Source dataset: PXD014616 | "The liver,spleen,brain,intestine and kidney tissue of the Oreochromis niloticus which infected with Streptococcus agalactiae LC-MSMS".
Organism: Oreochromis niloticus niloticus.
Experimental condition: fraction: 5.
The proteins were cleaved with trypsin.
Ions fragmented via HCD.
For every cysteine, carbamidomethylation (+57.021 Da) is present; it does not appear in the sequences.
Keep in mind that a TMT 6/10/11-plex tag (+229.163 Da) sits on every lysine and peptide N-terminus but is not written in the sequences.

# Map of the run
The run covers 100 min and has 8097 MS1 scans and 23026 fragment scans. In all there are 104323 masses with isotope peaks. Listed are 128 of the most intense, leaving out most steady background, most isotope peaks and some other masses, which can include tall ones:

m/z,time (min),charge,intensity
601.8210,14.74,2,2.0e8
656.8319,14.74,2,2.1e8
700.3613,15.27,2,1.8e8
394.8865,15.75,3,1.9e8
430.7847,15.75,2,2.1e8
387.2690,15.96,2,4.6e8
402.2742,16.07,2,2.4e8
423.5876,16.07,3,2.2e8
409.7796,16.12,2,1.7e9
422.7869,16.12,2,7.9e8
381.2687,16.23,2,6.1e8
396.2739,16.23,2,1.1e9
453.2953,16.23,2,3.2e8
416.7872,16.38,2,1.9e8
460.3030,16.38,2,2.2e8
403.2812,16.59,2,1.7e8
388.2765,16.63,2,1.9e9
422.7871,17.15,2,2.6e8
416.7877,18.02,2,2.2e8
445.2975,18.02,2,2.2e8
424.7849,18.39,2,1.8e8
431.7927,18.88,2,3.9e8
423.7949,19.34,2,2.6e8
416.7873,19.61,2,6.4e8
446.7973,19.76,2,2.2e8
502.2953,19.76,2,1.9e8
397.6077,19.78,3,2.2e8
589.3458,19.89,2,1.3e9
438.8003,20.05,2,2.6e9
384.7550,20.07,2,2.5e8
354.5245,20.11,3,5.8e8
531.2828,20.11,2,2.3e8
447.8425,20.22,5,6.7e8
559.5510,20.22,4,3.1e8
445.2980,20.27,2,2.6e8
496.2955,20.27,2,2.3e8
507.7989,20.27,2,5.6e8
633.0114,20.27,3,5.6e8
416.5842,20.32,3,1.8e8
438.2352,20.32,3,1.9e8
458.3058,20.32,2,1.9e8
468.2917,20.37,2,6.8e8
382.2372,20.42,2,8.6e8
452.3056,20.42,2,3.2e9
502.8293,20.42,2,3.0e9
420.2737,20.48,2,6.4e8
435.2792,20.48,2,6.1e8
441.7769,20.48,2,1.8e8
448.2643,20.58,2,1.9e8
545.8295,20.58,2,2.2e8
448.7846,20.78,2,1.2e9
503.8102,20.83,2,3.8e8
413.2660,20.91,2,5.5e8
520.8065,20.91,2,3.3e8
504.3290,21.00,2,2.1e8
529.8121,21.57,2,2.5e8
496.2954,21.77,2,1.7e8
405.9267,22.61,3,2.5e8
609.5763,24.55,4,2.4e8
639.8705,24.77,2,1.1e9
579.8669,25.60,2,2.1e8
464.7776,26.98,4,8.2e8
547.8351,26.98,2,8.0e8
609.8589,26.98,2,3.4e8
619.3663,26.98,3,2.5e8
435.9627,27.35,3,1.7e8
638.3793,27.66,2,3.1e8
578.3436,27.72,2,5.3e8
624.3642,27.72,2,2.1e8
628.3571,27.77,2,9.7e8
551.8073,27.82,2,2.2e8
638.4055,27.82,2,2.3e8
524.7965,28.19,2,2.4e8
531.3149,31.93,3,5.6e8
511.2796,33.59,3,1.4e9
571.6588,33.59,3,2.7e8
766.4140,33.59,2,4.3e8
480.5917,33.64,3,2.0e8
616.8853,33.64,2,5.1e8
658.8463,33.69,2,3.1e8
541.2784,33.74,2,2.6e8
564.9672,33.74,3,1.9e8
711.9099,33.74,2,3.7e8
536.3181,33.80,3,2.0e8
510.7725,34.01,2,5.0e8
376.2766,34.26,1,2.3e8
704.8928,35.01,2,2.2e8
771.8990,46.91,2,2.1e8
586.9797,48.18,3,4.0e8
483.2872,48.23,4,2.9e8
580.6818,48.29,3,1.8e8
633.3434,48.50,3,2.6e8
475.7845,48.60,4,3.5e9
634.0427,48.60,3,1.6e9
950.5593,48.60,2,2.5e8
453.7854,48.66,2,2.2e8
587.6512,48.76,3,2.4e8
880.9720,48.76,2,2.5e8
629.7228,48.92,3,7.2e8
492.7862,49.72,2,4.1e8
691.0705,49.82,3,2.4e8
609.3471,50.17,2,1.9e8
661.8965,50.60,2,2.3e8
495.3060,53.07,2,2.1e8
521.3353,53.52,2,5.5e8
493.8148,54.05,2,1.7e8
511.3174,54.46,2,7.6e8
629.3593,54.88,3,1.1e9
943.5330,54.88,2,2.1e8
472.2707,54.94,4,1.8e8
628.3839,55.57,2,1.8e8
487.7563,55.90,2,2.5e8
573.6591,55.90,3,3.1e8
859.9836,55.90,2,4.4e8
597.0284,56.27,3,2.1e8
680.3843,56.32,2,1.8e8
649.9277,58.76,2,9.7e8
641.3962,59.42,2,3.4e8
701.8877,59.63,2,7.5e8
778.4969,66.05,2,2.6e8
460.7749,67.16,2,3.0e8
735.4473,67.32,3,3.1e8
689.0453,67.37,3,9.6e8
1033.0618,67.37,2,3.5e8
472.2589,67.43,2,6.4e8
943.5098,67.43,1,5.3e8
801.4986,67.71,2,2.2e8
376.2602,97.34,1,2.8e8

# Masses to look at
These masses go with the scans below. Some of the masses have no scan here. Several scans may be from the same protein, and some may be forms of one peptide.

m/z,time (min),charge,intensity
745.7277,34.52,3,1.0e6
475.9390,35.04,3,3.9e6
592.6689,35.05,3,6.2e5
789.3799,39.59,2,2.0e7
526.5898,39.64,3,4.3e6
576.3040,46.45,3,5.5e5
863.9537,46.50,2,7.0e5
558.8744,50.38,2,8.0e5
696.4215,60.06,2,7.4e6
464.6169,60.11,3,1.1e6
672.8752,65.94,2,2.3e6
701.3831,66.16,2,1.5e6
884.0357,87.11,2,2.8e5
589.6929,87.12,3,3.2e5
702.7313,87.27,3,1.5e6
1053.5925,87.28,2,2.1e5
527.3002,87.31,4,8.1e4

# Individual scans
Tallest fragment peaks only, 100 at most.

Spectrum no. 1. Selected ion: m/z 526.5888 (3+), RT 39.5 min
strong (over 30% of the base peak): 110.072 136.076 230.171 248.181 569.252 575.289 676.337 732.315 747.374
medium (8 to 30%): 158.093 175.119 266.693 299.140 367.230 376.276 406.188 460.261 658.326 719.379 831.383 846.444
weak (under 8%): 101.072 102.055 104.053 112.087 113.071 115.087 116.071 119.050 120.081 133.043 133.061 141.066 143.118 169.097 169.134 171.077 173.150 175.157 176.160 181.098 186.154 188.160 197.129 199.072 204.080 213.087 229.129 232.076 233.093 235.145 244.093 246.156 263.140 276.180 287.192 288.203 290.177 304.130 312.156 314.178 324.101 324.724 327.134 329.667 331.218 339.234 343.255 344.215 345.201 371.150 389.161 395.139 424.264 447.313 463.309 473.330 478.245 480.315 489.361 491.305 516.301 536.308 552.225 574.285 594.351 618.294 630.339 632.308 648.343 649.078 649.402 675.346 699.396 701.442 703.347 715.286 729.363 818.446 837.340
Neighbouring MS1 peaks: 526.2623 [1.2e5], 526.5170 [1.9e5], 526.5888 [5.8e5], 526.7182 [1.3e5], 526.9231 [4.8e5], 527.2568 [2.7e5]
Best hit: TEDTAVYYCAR [99%]
From: Ig-like domain-containing protein (A0A669CNP8)
Matched peaks:
mz,ion
102.055,E immonium
112.087,R-NH3 immonium
133.043,C(cam) immonium
136.076,Y immonium
158.093,y1-NH3
175.119,y1
204.080,CA-CO internal
229.129,y2-NH3
230.171,tag ion
232.076,CA internal
235.145,VY-CO internal
246.156,y2
263.140,VY internal
299.140,YY-CO internal
324.101,YC internal
327.134,YY internal
331.218,b1
389.161,y3-NH3
395.139,YCA internal
406.188,y3
460.261,b2
552.225,y4-NH3
569.252,y4
575.289,b3
648.343,a4
658.326,b4-H2O
676.337,b4
715.286,y5-NH3
719.379,a5
729.363,b5-H2O
732.315,y5
747.374,b5
818.446,a6
831.383,y6
846.444,b6

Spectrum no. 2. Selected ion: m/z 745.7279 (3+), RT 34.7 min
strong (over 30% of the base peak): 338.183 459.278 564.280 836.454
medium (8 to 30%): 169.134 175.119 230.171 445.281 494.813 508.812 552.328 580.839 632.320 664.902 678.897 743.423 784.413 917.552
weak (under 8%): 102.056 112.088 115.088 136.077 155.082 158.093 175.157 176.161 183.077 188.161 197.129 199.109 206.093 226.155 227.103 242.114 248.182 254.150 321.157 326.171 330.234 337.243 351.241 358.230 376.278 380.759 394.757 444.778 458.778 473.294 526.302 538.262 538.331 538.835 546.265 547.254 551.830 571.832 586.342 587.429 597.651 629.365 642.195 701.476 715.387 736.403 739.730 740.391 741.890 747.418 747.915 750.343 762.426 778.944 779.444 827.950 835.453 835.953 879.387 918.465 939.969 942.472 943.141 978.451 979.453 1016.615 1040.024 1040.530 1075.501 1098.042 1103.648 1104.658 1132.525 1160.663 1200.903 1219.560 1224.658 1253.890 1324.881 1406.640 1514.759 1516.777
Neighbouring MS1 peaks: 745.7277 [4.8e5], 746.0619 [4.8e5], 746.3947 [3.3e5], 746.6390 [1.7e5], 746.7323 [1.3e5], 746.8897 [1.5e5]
Best hit: KNSEVSGPVEADPEYR [99%]
From: U4/U6 small nuclear ribonucleoprotein Prp31 (PRPF31, I3JHF3)
Matched peaks:
mz,ion
102.056,E immonium
112.088,R-NH3 immonium
136.077,Y immonium
155.082,GP internal
158.093,y1-NH3
169.134,PV-CO internal
175.119,y1
197.129,PV internal
199.109,PE-CO internal
227.103,PE internal
230.171,tag ion
242.114,SGP internal
254.150,GPV internal
321.157,y2-NH3
326.171,PVE internal
338.183,y2
351.241,b2 2+
394.757,b3 2+
459.278,b4 2+
508.812,b5 2+
538.262,y9 2+
546.265,y4-H2O
547.254,y4-NH3
552.328,b6 2+
564.280,y4
571.832,b7-H2O 2+
580.839,b7 2+
587.429,b1
629.365,b8 2+
678.897,b9 2+
701.476,b2
739.730,prec-H2O 3+
743.423,b10 2+
750.343,y6
778.944,b11 2+
779.444,b11 2+ iso1
836.454,b12 2+
879.387,y7
917.552,b4
978.451,y8
979.453,y8 iso1
1016.615,b5
1075.501,y9
1103.648,b6
1104.658,b6 iso1
1132.525,y10
1160.663,b7
1219.560,y11

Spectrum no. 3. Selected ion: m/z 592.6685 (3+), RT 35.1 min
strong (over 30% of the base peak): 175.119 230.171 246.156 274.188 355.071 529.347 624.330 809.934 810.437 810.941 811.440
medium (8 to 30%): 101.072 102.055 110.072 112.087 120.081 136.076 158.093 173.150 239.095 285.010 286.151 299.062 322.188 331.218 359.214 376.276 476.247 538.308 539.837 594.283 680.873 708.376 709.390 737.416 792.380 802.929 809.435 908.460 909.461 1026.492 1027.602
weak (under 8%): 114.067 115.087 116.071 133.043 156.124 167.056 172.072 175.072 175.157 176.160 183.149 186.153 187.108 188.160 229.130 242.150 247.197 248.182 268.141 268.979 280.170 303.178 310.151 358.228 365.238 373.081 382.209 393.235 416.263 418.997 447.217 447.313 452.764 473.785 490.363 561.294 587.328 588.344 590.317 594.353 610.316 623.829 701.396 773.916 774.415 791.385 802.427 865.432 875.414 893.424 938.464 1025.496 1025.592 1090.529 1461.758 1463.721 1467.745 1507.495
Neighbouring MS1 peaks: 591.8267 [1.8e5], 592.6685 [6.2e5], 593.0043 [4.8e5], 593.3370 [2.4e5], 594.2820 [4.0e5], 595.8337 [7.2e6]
Best hit: ETEKEGDILQR [99%]
From: Oxygen-dependent coproporphyrinogen-III oxidase, mitochondrial (CPOX, I3IZW5)
Matched peaks:
mz,ion
101.072,Q immonium
102.055,E immonium
112.087,R-NH3 immonium
158.093,y1-NH3
175.119,y1
230.171,tag ion
286.151,y2-NH3
303.178,y2
331.218,a1
359.214,b1
416.263,y3
473.785,b4 2+
529.347,y4
538.308,b5 2+
594.353,y8 2+
624.330,b7 2+
680.873,b8 2+
701.396,y6
737.416,b9 2+

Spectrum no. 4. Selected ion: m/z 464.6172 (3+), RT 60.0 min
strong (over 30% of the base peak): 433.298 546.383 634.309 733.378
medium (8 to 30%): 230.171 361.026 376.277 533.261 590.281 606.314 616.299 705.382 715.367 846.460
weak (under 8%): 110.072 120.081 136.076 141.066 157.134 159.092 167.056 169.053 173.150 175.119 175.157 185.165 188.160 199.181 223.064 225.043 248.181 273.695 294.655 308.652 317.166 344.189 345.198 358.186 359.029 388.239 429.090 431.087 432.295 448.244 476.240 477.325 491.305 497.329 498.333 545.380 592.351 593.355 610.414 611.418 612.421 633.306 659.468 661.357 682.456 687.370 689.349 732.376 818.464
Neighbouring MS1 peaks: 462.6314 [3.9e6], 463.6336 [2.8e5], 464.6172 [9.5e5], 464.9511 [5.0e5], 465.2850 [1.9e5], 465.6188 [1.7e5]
Best hit: DMGTVILGK [99%]
From: G1 to S phase transition 1, like (GSPT1, A0A669CEQ9)
Matched peaks:
mz,ion
230.171,tag ion
273.695,y3 2+
345.198,b1
376.277,y1
433.298,y2
448.244,a2
476.240,b2
533.261,b3
546.383,y3
606.314,a4
616.299,b4-H2O
634.309,b4
659.468,y4
705.382,a5
715.367,b5-H2O
733.378,b5
818.464,a6
846.460,b6

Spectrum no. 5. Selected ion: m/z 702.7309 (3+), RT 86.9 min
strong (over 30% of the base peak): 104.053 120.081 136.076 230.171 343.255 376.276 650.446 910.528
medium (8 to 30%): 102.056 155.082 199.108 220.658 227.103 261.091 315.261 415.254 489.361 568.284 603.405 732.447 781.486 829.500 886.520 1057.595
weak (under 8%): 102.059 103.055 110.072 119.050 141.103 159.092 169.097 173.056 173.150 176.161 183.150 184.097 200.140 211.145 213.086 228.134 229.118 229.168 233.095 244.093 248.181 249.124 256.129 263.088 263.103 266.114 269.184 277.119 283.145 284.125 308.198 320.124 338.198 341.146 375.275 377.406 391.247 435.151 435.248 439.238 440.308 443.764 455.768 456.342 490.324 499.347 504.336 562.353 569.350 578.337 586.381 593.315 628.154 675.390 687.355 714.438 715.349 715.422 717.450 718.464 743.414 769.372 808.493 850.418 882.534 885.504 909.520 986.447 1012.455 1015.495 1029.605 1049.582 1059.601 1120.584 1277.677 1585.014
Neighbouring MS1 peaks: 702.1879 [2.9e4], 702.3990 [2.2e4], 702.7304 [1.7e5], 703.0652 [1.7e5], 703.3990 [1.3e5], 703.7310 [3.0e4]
Best hit: IPPLMEFYGPENLK [99%]
From: Sulfotransferase (SULT6B1, A0A669CMN7)
Matched peaks:
mz,ion
102.056,E immonium
104.053,M immonium
120.081,F immonium
136.076,Y immonium
155.082,GP internal
183.150,PL-CO internal
199.108,PE-CO internal
200.140,NL-CO internal
211.145,PL internal
227.103,PE internal
228.134,NL internal
230.171,tag ion
233.095,ME-CO internal
244.093,EN internal
249.124,EF-CO internal
261.091,ME internal
266.114,GPE-H2O internal
277.119,EF internal
284.125,GPE internal
308.198,PPL internal
315.261,a1
341.146,PEN internal
343.255,b1
376.276,y1
415.254,y5 2+
435.248,y6-NH3 2+
439.238,PPLM internal
440.308,b2
443.764,y6 2+
489.361,y2
568.284,PPLME internal
586.381,y3-NH3
603.405,y3
650.446,b4
714.438,y4-H2O
715.349,PPLMEF internal
715.422,y4-NH3
732.447,y4
781.486,b5
829.500,y5
882.534,a6
886.520,y6
910.528,b6
1029.605,a7
1049.582,y7
1057.595,b7
1277.677,b9

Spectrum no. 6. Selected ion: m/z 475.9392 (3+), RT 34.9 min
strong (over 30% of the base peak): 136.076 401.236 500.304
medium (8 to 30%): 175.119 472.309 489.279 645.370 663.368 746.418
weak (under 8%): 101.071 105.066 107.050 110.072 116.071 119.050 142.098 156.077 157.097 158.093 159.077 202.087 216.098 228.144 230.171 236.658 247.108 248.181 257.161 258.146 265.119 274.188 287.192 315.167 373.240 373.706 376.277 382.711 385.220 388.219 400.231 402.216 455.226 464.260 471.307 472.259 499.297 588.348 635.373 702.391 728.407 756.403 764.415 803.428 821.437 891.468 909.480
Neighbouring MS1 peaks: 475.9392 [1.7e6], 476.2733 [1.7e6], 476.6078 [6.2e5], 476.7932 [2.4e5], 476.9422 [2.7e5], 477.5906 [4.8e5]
Best hit: GNVYTGVSQIR isolated at M+3 [99%]
From: Ig-like domain-containing protein (A0A669CNP8)
Matched peaks:
mz,ion
101.071,Q immonium
136.076,Y immonium
157.097,GV internal
158.093,y1-NH3
159.077,TG internal
175.119,y1
216.098,SQ internal
230.171,tag ion
247.108,YT-H2O internal
258.146,TGV internal
265.119,YT internal
287.192,b1
315.167,VSQ internal
373.240,a2
401.236,b2
472.309,a3
500.304,b3
635.373,a4
663.368,b4
764.415,b5
803.428,b6-H2O
821.437,b6

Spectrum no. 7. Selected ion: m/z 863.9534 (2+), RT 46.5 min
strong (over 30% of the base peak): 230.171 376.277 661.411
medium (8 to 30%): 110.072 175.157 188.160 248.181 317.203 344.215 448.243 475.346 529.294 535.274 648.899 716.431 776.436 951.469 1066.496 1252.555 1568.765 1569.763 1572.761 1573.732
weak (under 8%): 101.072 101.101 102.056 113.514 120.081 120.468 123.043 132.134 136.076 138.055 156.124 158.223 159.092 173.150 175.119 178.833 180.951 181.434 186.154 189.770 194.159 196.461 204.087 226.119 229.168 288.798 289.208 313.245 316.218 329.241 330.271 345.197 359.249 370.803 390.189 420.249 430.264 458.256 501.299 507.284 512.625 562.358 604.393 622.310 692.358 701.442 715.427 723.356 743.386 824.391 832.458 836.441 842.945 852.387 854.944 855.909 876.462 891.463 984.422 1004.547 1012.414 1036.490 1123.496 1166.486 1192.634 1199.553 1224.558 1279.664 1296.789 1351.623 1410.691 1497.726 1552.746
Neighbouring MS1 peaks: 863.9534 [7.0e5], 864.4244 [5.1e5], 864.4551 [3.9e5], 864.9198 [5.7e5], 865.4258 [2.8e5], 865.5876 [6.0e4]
Best hit: SMSSTLDDGEVK [99%]
From: VAMP (vesicle-associated membrane protein)-associated protein B and C (VAPB, I3JII3)
Matched peaks:
mz,ion
102.056,E immonium
230.171,tag ion
289.208,a1
317.203,b1
359.249,y1-NH3
376.277,y1
420.249,a2
448.243,b2
475.346,y2
507.284,a3
535.274,b3
604.393,y3
622.310,b4
661.411,y4
723.356,b5
776.436,y5
836.441,b6
854.944,prec-H2O 2+
891.463,y6
951.469,b7
1004.547,y7
1066.496,b8
1192.634,y9
1224.558,a10
1252.555,b10
1279.664,y10
1351.623,b11
1410.691,y11
Probably mixed in: NNAYCCPGWK, 2+, precursor 864.43. Ions: b2 458.256, b3 529.294, y2 562.358, b4 692.358, y4 716.431, b5 852.387, y5 876.462, b6 1012.414, y6 1036.490, y7 1199.553

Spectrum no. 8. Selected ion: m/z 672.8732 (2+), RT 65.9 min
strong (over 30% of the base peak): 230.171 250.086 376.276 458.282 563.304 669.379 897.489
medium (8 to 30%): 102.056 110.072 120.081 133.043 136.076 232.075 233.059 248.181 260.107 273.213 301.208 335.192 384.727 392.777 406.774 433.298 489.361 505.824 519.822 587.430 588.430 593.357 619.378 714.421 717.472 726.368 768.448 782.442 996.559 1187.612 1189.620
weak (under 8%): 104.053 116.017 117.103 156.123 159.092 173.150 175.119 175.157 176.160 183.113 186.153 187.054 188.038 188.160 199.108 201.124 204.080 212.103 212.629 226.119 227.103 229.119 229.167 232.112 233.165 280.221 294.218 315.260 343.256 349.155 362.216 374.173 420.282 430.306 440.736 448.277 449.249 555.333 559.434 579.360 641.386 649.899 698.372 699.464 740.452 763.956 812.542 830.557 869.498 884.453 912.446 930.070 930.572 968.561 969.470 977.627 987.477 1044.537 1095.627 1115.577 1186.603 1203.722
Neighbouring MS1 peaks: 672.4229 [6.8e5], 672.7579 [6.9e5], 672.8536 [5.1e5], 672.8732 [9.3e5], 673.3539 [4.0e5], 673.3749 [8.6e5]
Best hit: AFDYWGK [98%]
From: Ig-like domain-containing protein (A0A669CNP8)
Matched peaks:
mz,ion
120.081,F immonium
136.076,Y immonium
159.092,W immonium
230.171,tag ion
273.213,a1
301.208,b1
376.276,y1
420.282,a2
433.298,y2
448.277,b2
563.304,b3
619.378,y3
698.372,a4
726.368,b4
782.442,y4
884.453,a5
912.446,b5
969.470,b6
1044.537,y6

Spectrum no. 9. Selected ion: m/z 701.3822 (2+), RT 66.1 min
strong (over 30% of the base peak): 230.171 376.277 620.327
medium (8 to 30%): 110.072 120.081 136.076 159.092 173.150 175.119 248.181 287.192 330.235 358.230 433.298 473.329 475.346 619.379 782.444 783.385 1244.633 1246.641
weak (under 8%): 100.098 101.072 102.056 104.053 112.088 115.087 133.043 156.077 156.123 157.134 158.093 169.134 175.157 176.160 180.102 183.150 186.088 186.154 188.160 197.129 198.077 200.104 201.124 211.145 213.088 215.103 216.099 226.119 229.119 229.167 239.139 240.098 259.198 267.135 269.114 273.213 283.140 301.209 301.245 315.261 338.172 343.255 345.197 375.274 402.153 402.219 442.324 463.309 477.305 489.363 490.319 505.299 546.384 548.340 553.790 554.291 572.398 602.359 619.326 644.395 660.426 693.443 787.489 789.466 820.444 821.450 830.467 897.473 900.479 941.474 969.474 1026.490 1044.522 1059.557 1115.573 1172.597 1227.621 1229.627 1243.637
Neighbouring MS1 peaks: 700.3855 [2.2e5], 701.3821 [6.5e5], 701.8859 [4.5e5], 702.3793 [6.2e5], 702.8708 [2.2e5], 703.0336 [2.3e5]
Relative to scan 8, the neutral mass is about 57.02 Da heavier. Recurring here: scan 8's y1, y2, y3 and y4. Moved by the same mass: scan 8's b1 to 358.230 (b2 here), b2 to 505.299 (b3 here), b3 to 620.327 (b4 here), b4 to 783.385 (b5 here), b5 to 969.474 (b6 here).
Best hit: GAFDYWGK [99%]
From: a variant or close relative of Ig-like domain-containing protein (A0A669CNP8)
Matched peaks:
mz,ion
120.081,F immonium
136.076,Y immonium
159.092,W immonium
230.171,tag ion
259.198,a1
287.192,b1
330.235,a2
358.230,b2
376.277,y1
433.298,y2
477.305,a3
505.299,b3
602.359,y3-NH3
619.379,y3
620.327,b4
782.444,y4
783.385,b5
897.473,y5
941.474,a6
969.474,b6
1026.490,b7
1115.573,y7

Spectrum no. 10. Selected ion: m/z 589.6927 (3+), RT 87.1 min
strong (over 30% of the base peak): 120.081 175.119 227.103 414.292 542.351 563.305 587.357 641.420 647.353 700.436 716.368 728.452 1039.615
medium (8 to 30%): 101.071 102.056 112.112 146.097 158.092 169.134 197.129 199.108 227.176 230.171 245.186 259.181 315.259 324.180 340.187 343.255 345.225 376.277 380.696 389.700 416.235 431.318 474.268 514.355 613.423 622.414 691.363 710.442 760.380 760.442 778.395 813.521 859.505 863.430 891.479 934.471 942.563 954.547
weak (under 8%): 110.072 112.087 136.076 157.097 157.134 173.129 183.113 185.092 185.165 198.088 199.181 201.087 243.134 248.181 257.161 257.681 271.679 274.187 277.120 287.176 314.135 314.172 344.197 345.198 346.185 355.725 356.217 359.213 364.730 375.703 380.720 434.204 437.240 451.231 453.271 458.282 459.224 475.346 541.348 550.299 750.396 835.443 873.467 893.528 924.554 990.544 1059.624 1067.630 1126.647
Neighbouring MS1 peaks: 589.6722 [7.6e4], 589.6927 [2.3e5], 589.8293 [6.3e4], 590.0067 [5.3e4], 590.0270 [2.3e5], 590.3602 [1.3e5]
Best hit: LAQVSPELLLEAVR [99%]
From: Exportin-T (XPOT, I3JKM4)
Matched peaks:
mz,ion
101.071,Q immonium
102.056,E immonium
112.087,R-NH3 immonium
158.092,y1-NH3
175.119,y1
230.171,tag ion
257.161,y2-NH3
274.187,y2
314.135,SPE internal
314.172,LEA internal
315.259,a1
340.187,PEL internal
343.255,b1
345.225,y3
356.217,ELL internal
414.292,b2
453.271,PELL internal
474.268,y4
514.355,a3
542.351,b3
587.357,y5
613.423,a4
641.420,b4
700.436,y6
710.442,b5-H2O
728.452,b5
813.521,y7
924.554,y8-H2O
942.563,y8
954.547,b7
1039.615,y9
1067.630,b8
1126.647,y10

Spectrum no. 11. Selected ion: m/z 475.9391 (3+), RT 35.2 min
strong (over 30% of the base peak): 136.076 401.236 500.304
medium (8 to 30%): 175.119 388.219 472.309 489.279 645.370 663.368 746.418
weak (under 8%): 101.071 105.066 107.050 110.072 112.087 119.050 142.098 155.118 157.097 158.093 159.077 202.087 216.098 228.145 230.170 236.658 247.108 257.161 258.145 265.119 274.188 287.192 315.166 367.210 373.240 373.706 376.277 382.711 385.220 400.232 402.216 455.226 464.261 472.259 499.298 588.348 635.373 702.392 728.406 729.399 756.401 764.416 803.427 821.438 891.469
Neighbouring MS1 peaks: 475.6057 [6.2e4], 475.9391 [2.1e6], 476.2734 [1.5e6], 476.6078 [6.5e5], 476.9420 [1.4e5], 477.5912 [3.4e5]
Best hit: GNVYTGVSQIR isolated at M+3 [99%]
From: Ig-like domain-containing protein (A0A669CNP8)
Matched peaks:
mz,ion
101.071,Q immonium
112.087,R-NH3 immonium
136.076,Y immonium
157.097,GV internal
158.093,y1-NH3
159.077,TG internal
175.119,y1
216.098,SQ internal
230.170,tag ion
247.108,YT-H2O internal
258.145,TGV internal
265.119,YT internal
287.192,b1
315.166,VSQ internal
373.240,a2
401.236,b2
472.309,a3
500.304,b3
635.373,a4
663.368,b4
764.416,b5
803.427,b6-H2O
821.438,b6

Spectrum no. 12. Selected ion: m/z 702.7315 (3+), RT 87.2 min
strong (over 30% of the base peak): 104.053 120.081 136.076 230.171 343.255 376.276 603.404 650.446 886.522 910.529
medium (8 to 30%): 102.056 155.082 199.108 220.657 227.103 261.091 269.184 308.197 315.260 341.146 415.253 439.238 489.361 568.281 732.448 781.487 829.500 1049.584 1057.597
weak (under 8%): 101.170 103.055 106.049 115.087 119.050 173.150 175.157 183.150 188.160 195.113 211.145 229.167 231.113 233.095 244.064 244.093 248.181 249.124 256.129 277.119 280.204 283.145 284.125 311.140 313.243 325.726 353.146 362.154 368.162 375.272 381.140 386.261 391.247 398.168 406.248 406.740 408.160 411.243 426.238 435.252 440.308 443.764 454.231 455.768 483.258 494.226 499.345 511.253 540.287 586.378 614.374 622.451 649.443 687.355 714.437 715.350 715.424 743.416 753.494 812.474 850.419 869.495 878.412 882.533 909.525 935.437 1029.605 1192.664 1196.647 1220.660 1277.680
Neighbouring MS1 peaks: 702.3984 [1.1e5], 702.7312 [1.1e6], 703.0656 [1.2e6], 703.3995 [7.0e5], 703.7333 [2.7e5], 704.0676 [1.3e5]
Same precursor as scan 5 and at about the same time. Shared peaks include scan 5's y2, y3, y4, y5, y5 2+, y6, y6 2+ and y7.
Best hit: IPPLMEFYGPENLK [99%]
From: Sulfotransferase (SULT6B1, A0A669CMN7)
Matched peaks:
mz,ion
102.056,E immonium
104.053,M immonium
120.081,F immonium
136.076,Y immonium
155.082,GP internal
183.150,PL-CO internal
195.113,PP internal
199.108,PE-CO internal
211.145,PL internal
227.103,PE internal
230.171,tag ion
233.095,ME-CO internal
244.093,EN internal
249.124,EF-CO internal
261.091,ME internal
277.119,EF internal
283.145,FY-CO internal
284.125,GPE internal
308.197,PPL internal
311.140,FY internal
315.260,a1
341.146,PEN internal
343.255,b1
368.162,FYG internal
376.276,y1
398.168,GPEN internal
406.248,y5-H2O 2+
406.740,y5-NH3 2+
408.160,MEF internal
415.253,y5 2+
435.252,y6-NH3 2+
439.238,PPLM internal
440.308,b2
443.764,y6 2+
454.231,PENL internal
489.361,y2
568.281,PPLME internal
586.378,y3-NH3
603.404,y3
622.451,a4
650.446,b4
714.437,y4-H2O
715.350,PPLMEF internal
715.424,y4-NH3
732.448,y4
753.494,a5
781.487,b5
812.474,y5-NH3
829.500,y5
869.495,y6-NH3
882.533,a6
886.522,y6
910.529,b6
1029.605,a7
1049.584,y7
1057.597,b7
1192.664,a8
1196.647,y8
1220.660,b8
1277.680,b9

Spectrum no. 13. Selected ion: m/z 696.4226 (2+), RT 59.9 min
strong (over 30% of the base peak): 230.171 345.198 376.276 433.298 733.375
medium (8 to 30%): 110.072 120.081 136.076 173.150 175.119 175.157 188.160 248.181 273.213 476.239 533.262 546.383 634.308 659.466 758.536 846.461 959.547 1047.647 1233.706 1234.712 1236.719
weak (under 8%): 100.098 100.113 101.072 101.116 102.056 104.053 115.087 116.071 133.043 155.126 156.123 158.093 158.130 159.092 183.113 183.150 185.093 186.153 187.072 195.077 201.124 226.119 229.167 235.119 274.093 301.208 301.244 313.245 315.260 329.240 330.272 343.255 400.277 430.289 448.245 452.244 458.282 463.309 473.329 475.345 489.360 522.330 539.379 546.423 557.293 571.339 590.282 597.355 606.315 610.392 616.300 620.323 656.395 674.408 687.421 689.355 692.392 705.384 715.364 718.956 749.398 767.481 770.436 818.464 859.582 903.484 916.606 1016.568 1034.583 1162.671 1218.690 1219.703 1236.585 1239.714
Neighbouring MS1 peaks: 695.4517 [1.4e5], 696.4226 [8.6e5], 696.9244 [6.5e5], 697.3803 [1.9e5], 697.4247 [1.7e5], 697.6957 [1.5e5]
Same neutral mass as scan 4, at another charge and at about the same time. Recurring here: that scan's b3, b4, b5, b6, y1, y2, y3 and y4.
Best hit: DMGTVILGK [99%]
From: G1 to S phase transition 1, like (GSPT1, A0A669CEQ9)
Matched peaks:
mz,ion
104.053,M immonium
183.113,TV-H2O internal
201.124,TV internal
230.171,tag ion
345.198,b1
376.276,y1
433.298,y2
448.245,a2
476.239,b2
533.262,b3
546.383,y3
606.315,a4
616.300,b4-H2O
634.308,b4
659.466,y4
687.421,prec-H2O 2+
705.384,a5
715.364,b5-H2O
733.375,b5
758.536,y5
818.464,a6
846.461,b6
859.582,y6
916.606,y7
959.547,b7
1016.568,b8
1047.647,y8

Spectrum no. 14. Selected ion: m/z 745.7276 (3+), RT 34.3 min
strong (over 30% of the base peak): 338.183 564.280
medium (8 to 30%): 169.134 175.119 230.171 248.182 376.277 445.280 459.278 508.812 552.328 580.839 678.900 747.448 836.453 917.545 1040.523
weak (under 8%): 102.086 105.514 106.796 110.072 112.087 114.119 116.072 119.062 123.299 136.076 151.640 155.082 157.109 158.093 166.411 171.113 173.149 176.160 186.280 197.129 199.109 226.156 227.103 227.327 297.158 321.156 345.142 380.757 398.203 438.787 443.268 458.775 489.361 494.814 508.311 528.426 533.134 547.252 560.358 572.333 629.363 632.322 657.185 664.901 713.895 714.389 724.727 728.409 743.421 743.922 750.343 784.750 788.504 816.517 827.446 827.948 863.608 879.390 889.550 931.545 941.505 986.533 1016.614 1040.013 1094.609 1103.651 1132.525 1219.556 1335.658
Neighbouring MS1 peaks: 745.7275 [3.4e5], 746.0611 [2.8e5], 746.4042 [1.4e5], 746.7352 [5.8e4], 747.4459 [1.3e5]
The same precursor as scan 2 and at about the same time. Recurring here: that scan's b12 2+, y1, y2, y4, y6, y7, y10 and y11.
Best hit: KNSEVSGPVEADPEYR [99%]
From: U4/U6 small nuclear ribonucleoprotein Prp31 (PRPF31, I3JHF3)
Matched peaks:
mz,ion
112.087,R-NH3 immonium
136.076,Y immonium
155.082,GP internal
157.109,y1-H2O
158.093,y1-NH3
169.134,PV-CO internal
175.119,y1
197.129,PV internal
199.109,PE-CO internal
227.103,PE internal
230.171,tag ion
321.156,y2-NH3
338.183,y2
459.278,b4 2+
508.812,b5 2+
547.252,y4-NH3
552.328,b6 2+
564.280,y4
580.839,b7 2+
629.363,b8 2+
678.900,b9 2+
743.421,b10 2+
743.922,b10 2+ iso1
750.343,y6
788.504,b3
827.446,b12-H2O 2+
827.948,b12-NH3 2+
836.453,b12 2+
879.390,y7
889.550,a4
917.545,b4
1016.614,b5
1103.651,b6
1132.525,y10
1219.556,y11

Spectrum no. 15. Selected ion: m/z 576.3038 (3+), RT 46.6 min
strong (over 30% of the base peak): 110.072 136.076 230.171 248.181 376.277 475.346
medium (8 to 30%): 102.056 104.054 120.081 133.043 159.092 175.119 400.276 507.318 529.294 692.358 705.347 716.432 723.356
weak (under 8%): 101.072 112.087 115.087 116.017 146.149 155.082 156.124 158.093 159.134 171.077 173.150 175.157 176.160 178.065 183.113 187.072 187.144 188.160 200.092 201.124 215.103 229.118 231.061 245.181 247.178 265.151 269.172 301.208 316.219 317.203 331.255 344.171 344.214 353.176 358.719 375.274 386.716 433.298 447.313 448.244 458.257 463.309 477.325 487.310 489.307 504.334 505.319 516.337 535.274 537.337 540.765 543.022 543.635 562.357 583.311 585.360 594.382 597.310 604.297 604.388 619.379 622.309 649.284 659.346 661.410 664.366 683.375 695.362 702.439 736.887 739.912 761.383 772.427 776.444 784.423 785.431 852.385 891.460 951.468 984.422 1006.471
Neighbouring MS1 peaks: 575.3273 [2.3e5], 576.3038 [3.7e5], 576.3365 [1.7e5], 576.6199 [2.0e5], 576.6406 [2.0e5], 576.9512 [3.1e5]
Same neutral mass as scan 7, in a different charge state and at about the same time. The peaks in common include that scan's b5, b7, y1, y2, y3, y4, y5 and y6.
Best hit: SMSSTLDDGEVK [99%]
From: VAMP (vesicle-associated membrane protein)-associated protein B and C (VAPB, I3JII3)
Matched peaks:
mz,ion
102.056,E immonium
104.054,M immonium
230.171,tag ion
317.203,b1
376.277,y1
448.244,b2
475.346,y2
535.274,b3
604.297,b4-H2O
604.388,y3
622.309,b4
661.410,y4
695.362,a5
705.347,b5-H2O
723.356,b5
776.444,y5
891.460,y6
951.468,b7
Probably mixed in: NNAYCCPGWK, 3+, precursor 576.62. Ions: b2 458.257, b3 529.294, y2 562.357, y3 619.379, b4 692.358, y4 716.432, b5 852.385

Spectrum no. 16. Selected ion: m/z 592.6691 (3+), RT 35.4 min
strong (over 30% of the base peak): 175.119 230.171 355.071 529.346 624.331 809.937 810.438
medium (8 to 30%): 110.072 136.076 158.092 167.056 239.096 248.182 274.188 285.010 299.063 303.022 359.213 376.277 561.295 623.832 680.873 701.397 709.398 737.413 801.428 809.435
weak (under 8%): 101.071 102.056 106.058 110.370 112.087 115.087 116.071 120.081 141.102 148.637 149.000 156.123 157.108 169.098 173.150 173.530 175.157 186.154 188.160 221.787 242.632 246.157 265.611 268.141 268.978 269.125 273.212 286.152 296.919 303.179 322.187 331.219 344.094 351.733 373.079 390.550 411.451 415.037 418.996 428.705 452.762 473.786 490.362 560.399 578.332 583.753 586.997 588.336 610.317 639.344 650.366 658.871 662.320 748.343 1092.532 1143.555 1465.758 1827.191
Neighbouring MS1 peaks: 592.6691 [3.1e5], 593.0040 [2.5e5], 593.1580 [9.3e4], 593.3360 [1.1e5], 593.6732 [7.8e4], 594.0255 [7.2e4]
The same precursor as scan 3 and at about the same time. Shared peaks include that scan's b4 2+, b7 2+, b8 2+, b9 2+, y1, y2, y4 and y6.
Best hit: ETEKEGDILQR [99%]
From: Oxygen-dependent coproporphyrinogen-III oxidase, mitochondrial (CPOX, I3IZW5)
Matched peaks:
mz,ion
101.071,Q immonium
102.056,E immonium
112.087,R-NH3 immonium
157.108,y1-H2O
158.092,y1-NH3
175.119,y1
230.171,tag ion
286.152,y2-NH3
303.179,y2
331.219,a1
359.213,b1
473.786,b4 2+
529.346,y4
586.997,prec-NH3 3+
624.331,b7 2+
650.366,y9-NH3 2+
658.871,y9 2+
680.873,b8 2+
701.397,y6
709.398,y10 2+
737.413,b9 2+

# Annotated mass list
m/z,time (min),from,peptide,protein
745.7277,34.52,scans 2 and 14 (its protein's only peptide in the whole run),KNSEVSGPVEADPEYR,PRPF31 (rests on one peptide)
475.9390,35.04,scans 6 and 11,GNVYTGVSQIR isolated at M+3,Ig-like domain-containing protein (A0A669CNP8)
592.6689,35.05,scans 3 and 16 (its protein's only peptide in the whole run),ETEKEGDILQR,CPOX (rests on one peptide)
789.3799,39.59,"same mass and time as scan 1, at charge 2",TEDTAVYYCAR,Ig-like domain-containing protein (A0A669CNP8)
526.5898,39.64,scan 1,TEDTAVYYCAR,Ig-like domain-containing protein (A0A669CNP8)
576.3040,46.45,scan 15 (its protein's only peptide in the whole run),SMSSTLDDGEVK,VAPB (rests on one peptide)
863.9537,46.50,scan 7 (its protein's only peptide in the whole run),SMSSTLDDGEVK,VAPB (rests on one peptide)
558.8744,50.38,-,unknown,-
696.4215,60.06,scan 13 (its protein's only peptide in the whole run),DMGTVILGK,GSPT1 (rests on one peptide)
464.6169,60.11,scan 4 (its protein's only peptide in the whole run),DMGTVILGK,GSPT1 (rests on one peptide)
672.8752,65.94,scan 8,AFDYWGK,Ig-like domain-containing protein (A0A669CNP8)
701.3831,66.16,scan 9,GAFDYWGK,a variant or close relative of Ig-like domain-containing protein (A0A669CNP8)
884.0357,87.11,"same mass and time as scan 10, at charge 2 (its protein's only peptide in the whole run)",LAQVSPELLLEAVR,XPOT (rests on one peptide)
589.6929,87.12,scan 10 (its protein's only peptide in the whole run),LAQVSPELLLEAVR,XPOT (rests on one peptide)
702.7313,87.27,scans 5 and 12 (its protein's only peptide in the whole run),IPPLMEFYGPENLK,SULT6B1 (rests on one peptide)
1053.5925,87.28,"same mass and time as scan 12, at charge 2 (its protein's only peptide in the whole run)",IPPLMEFYGPENLK,SULT6B1 (rests on one peptide)
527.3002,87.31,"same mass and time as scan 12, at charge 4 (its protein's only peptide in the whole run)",IPPLMEFYGPENLK,SULT6B1 (rests on one peptide)

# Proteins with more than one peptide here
- Scans 1, 6, 8, 9 and 11: 4 peptides of Ig-like domain-containing protein (A0A669CNP8) or of its close relatives.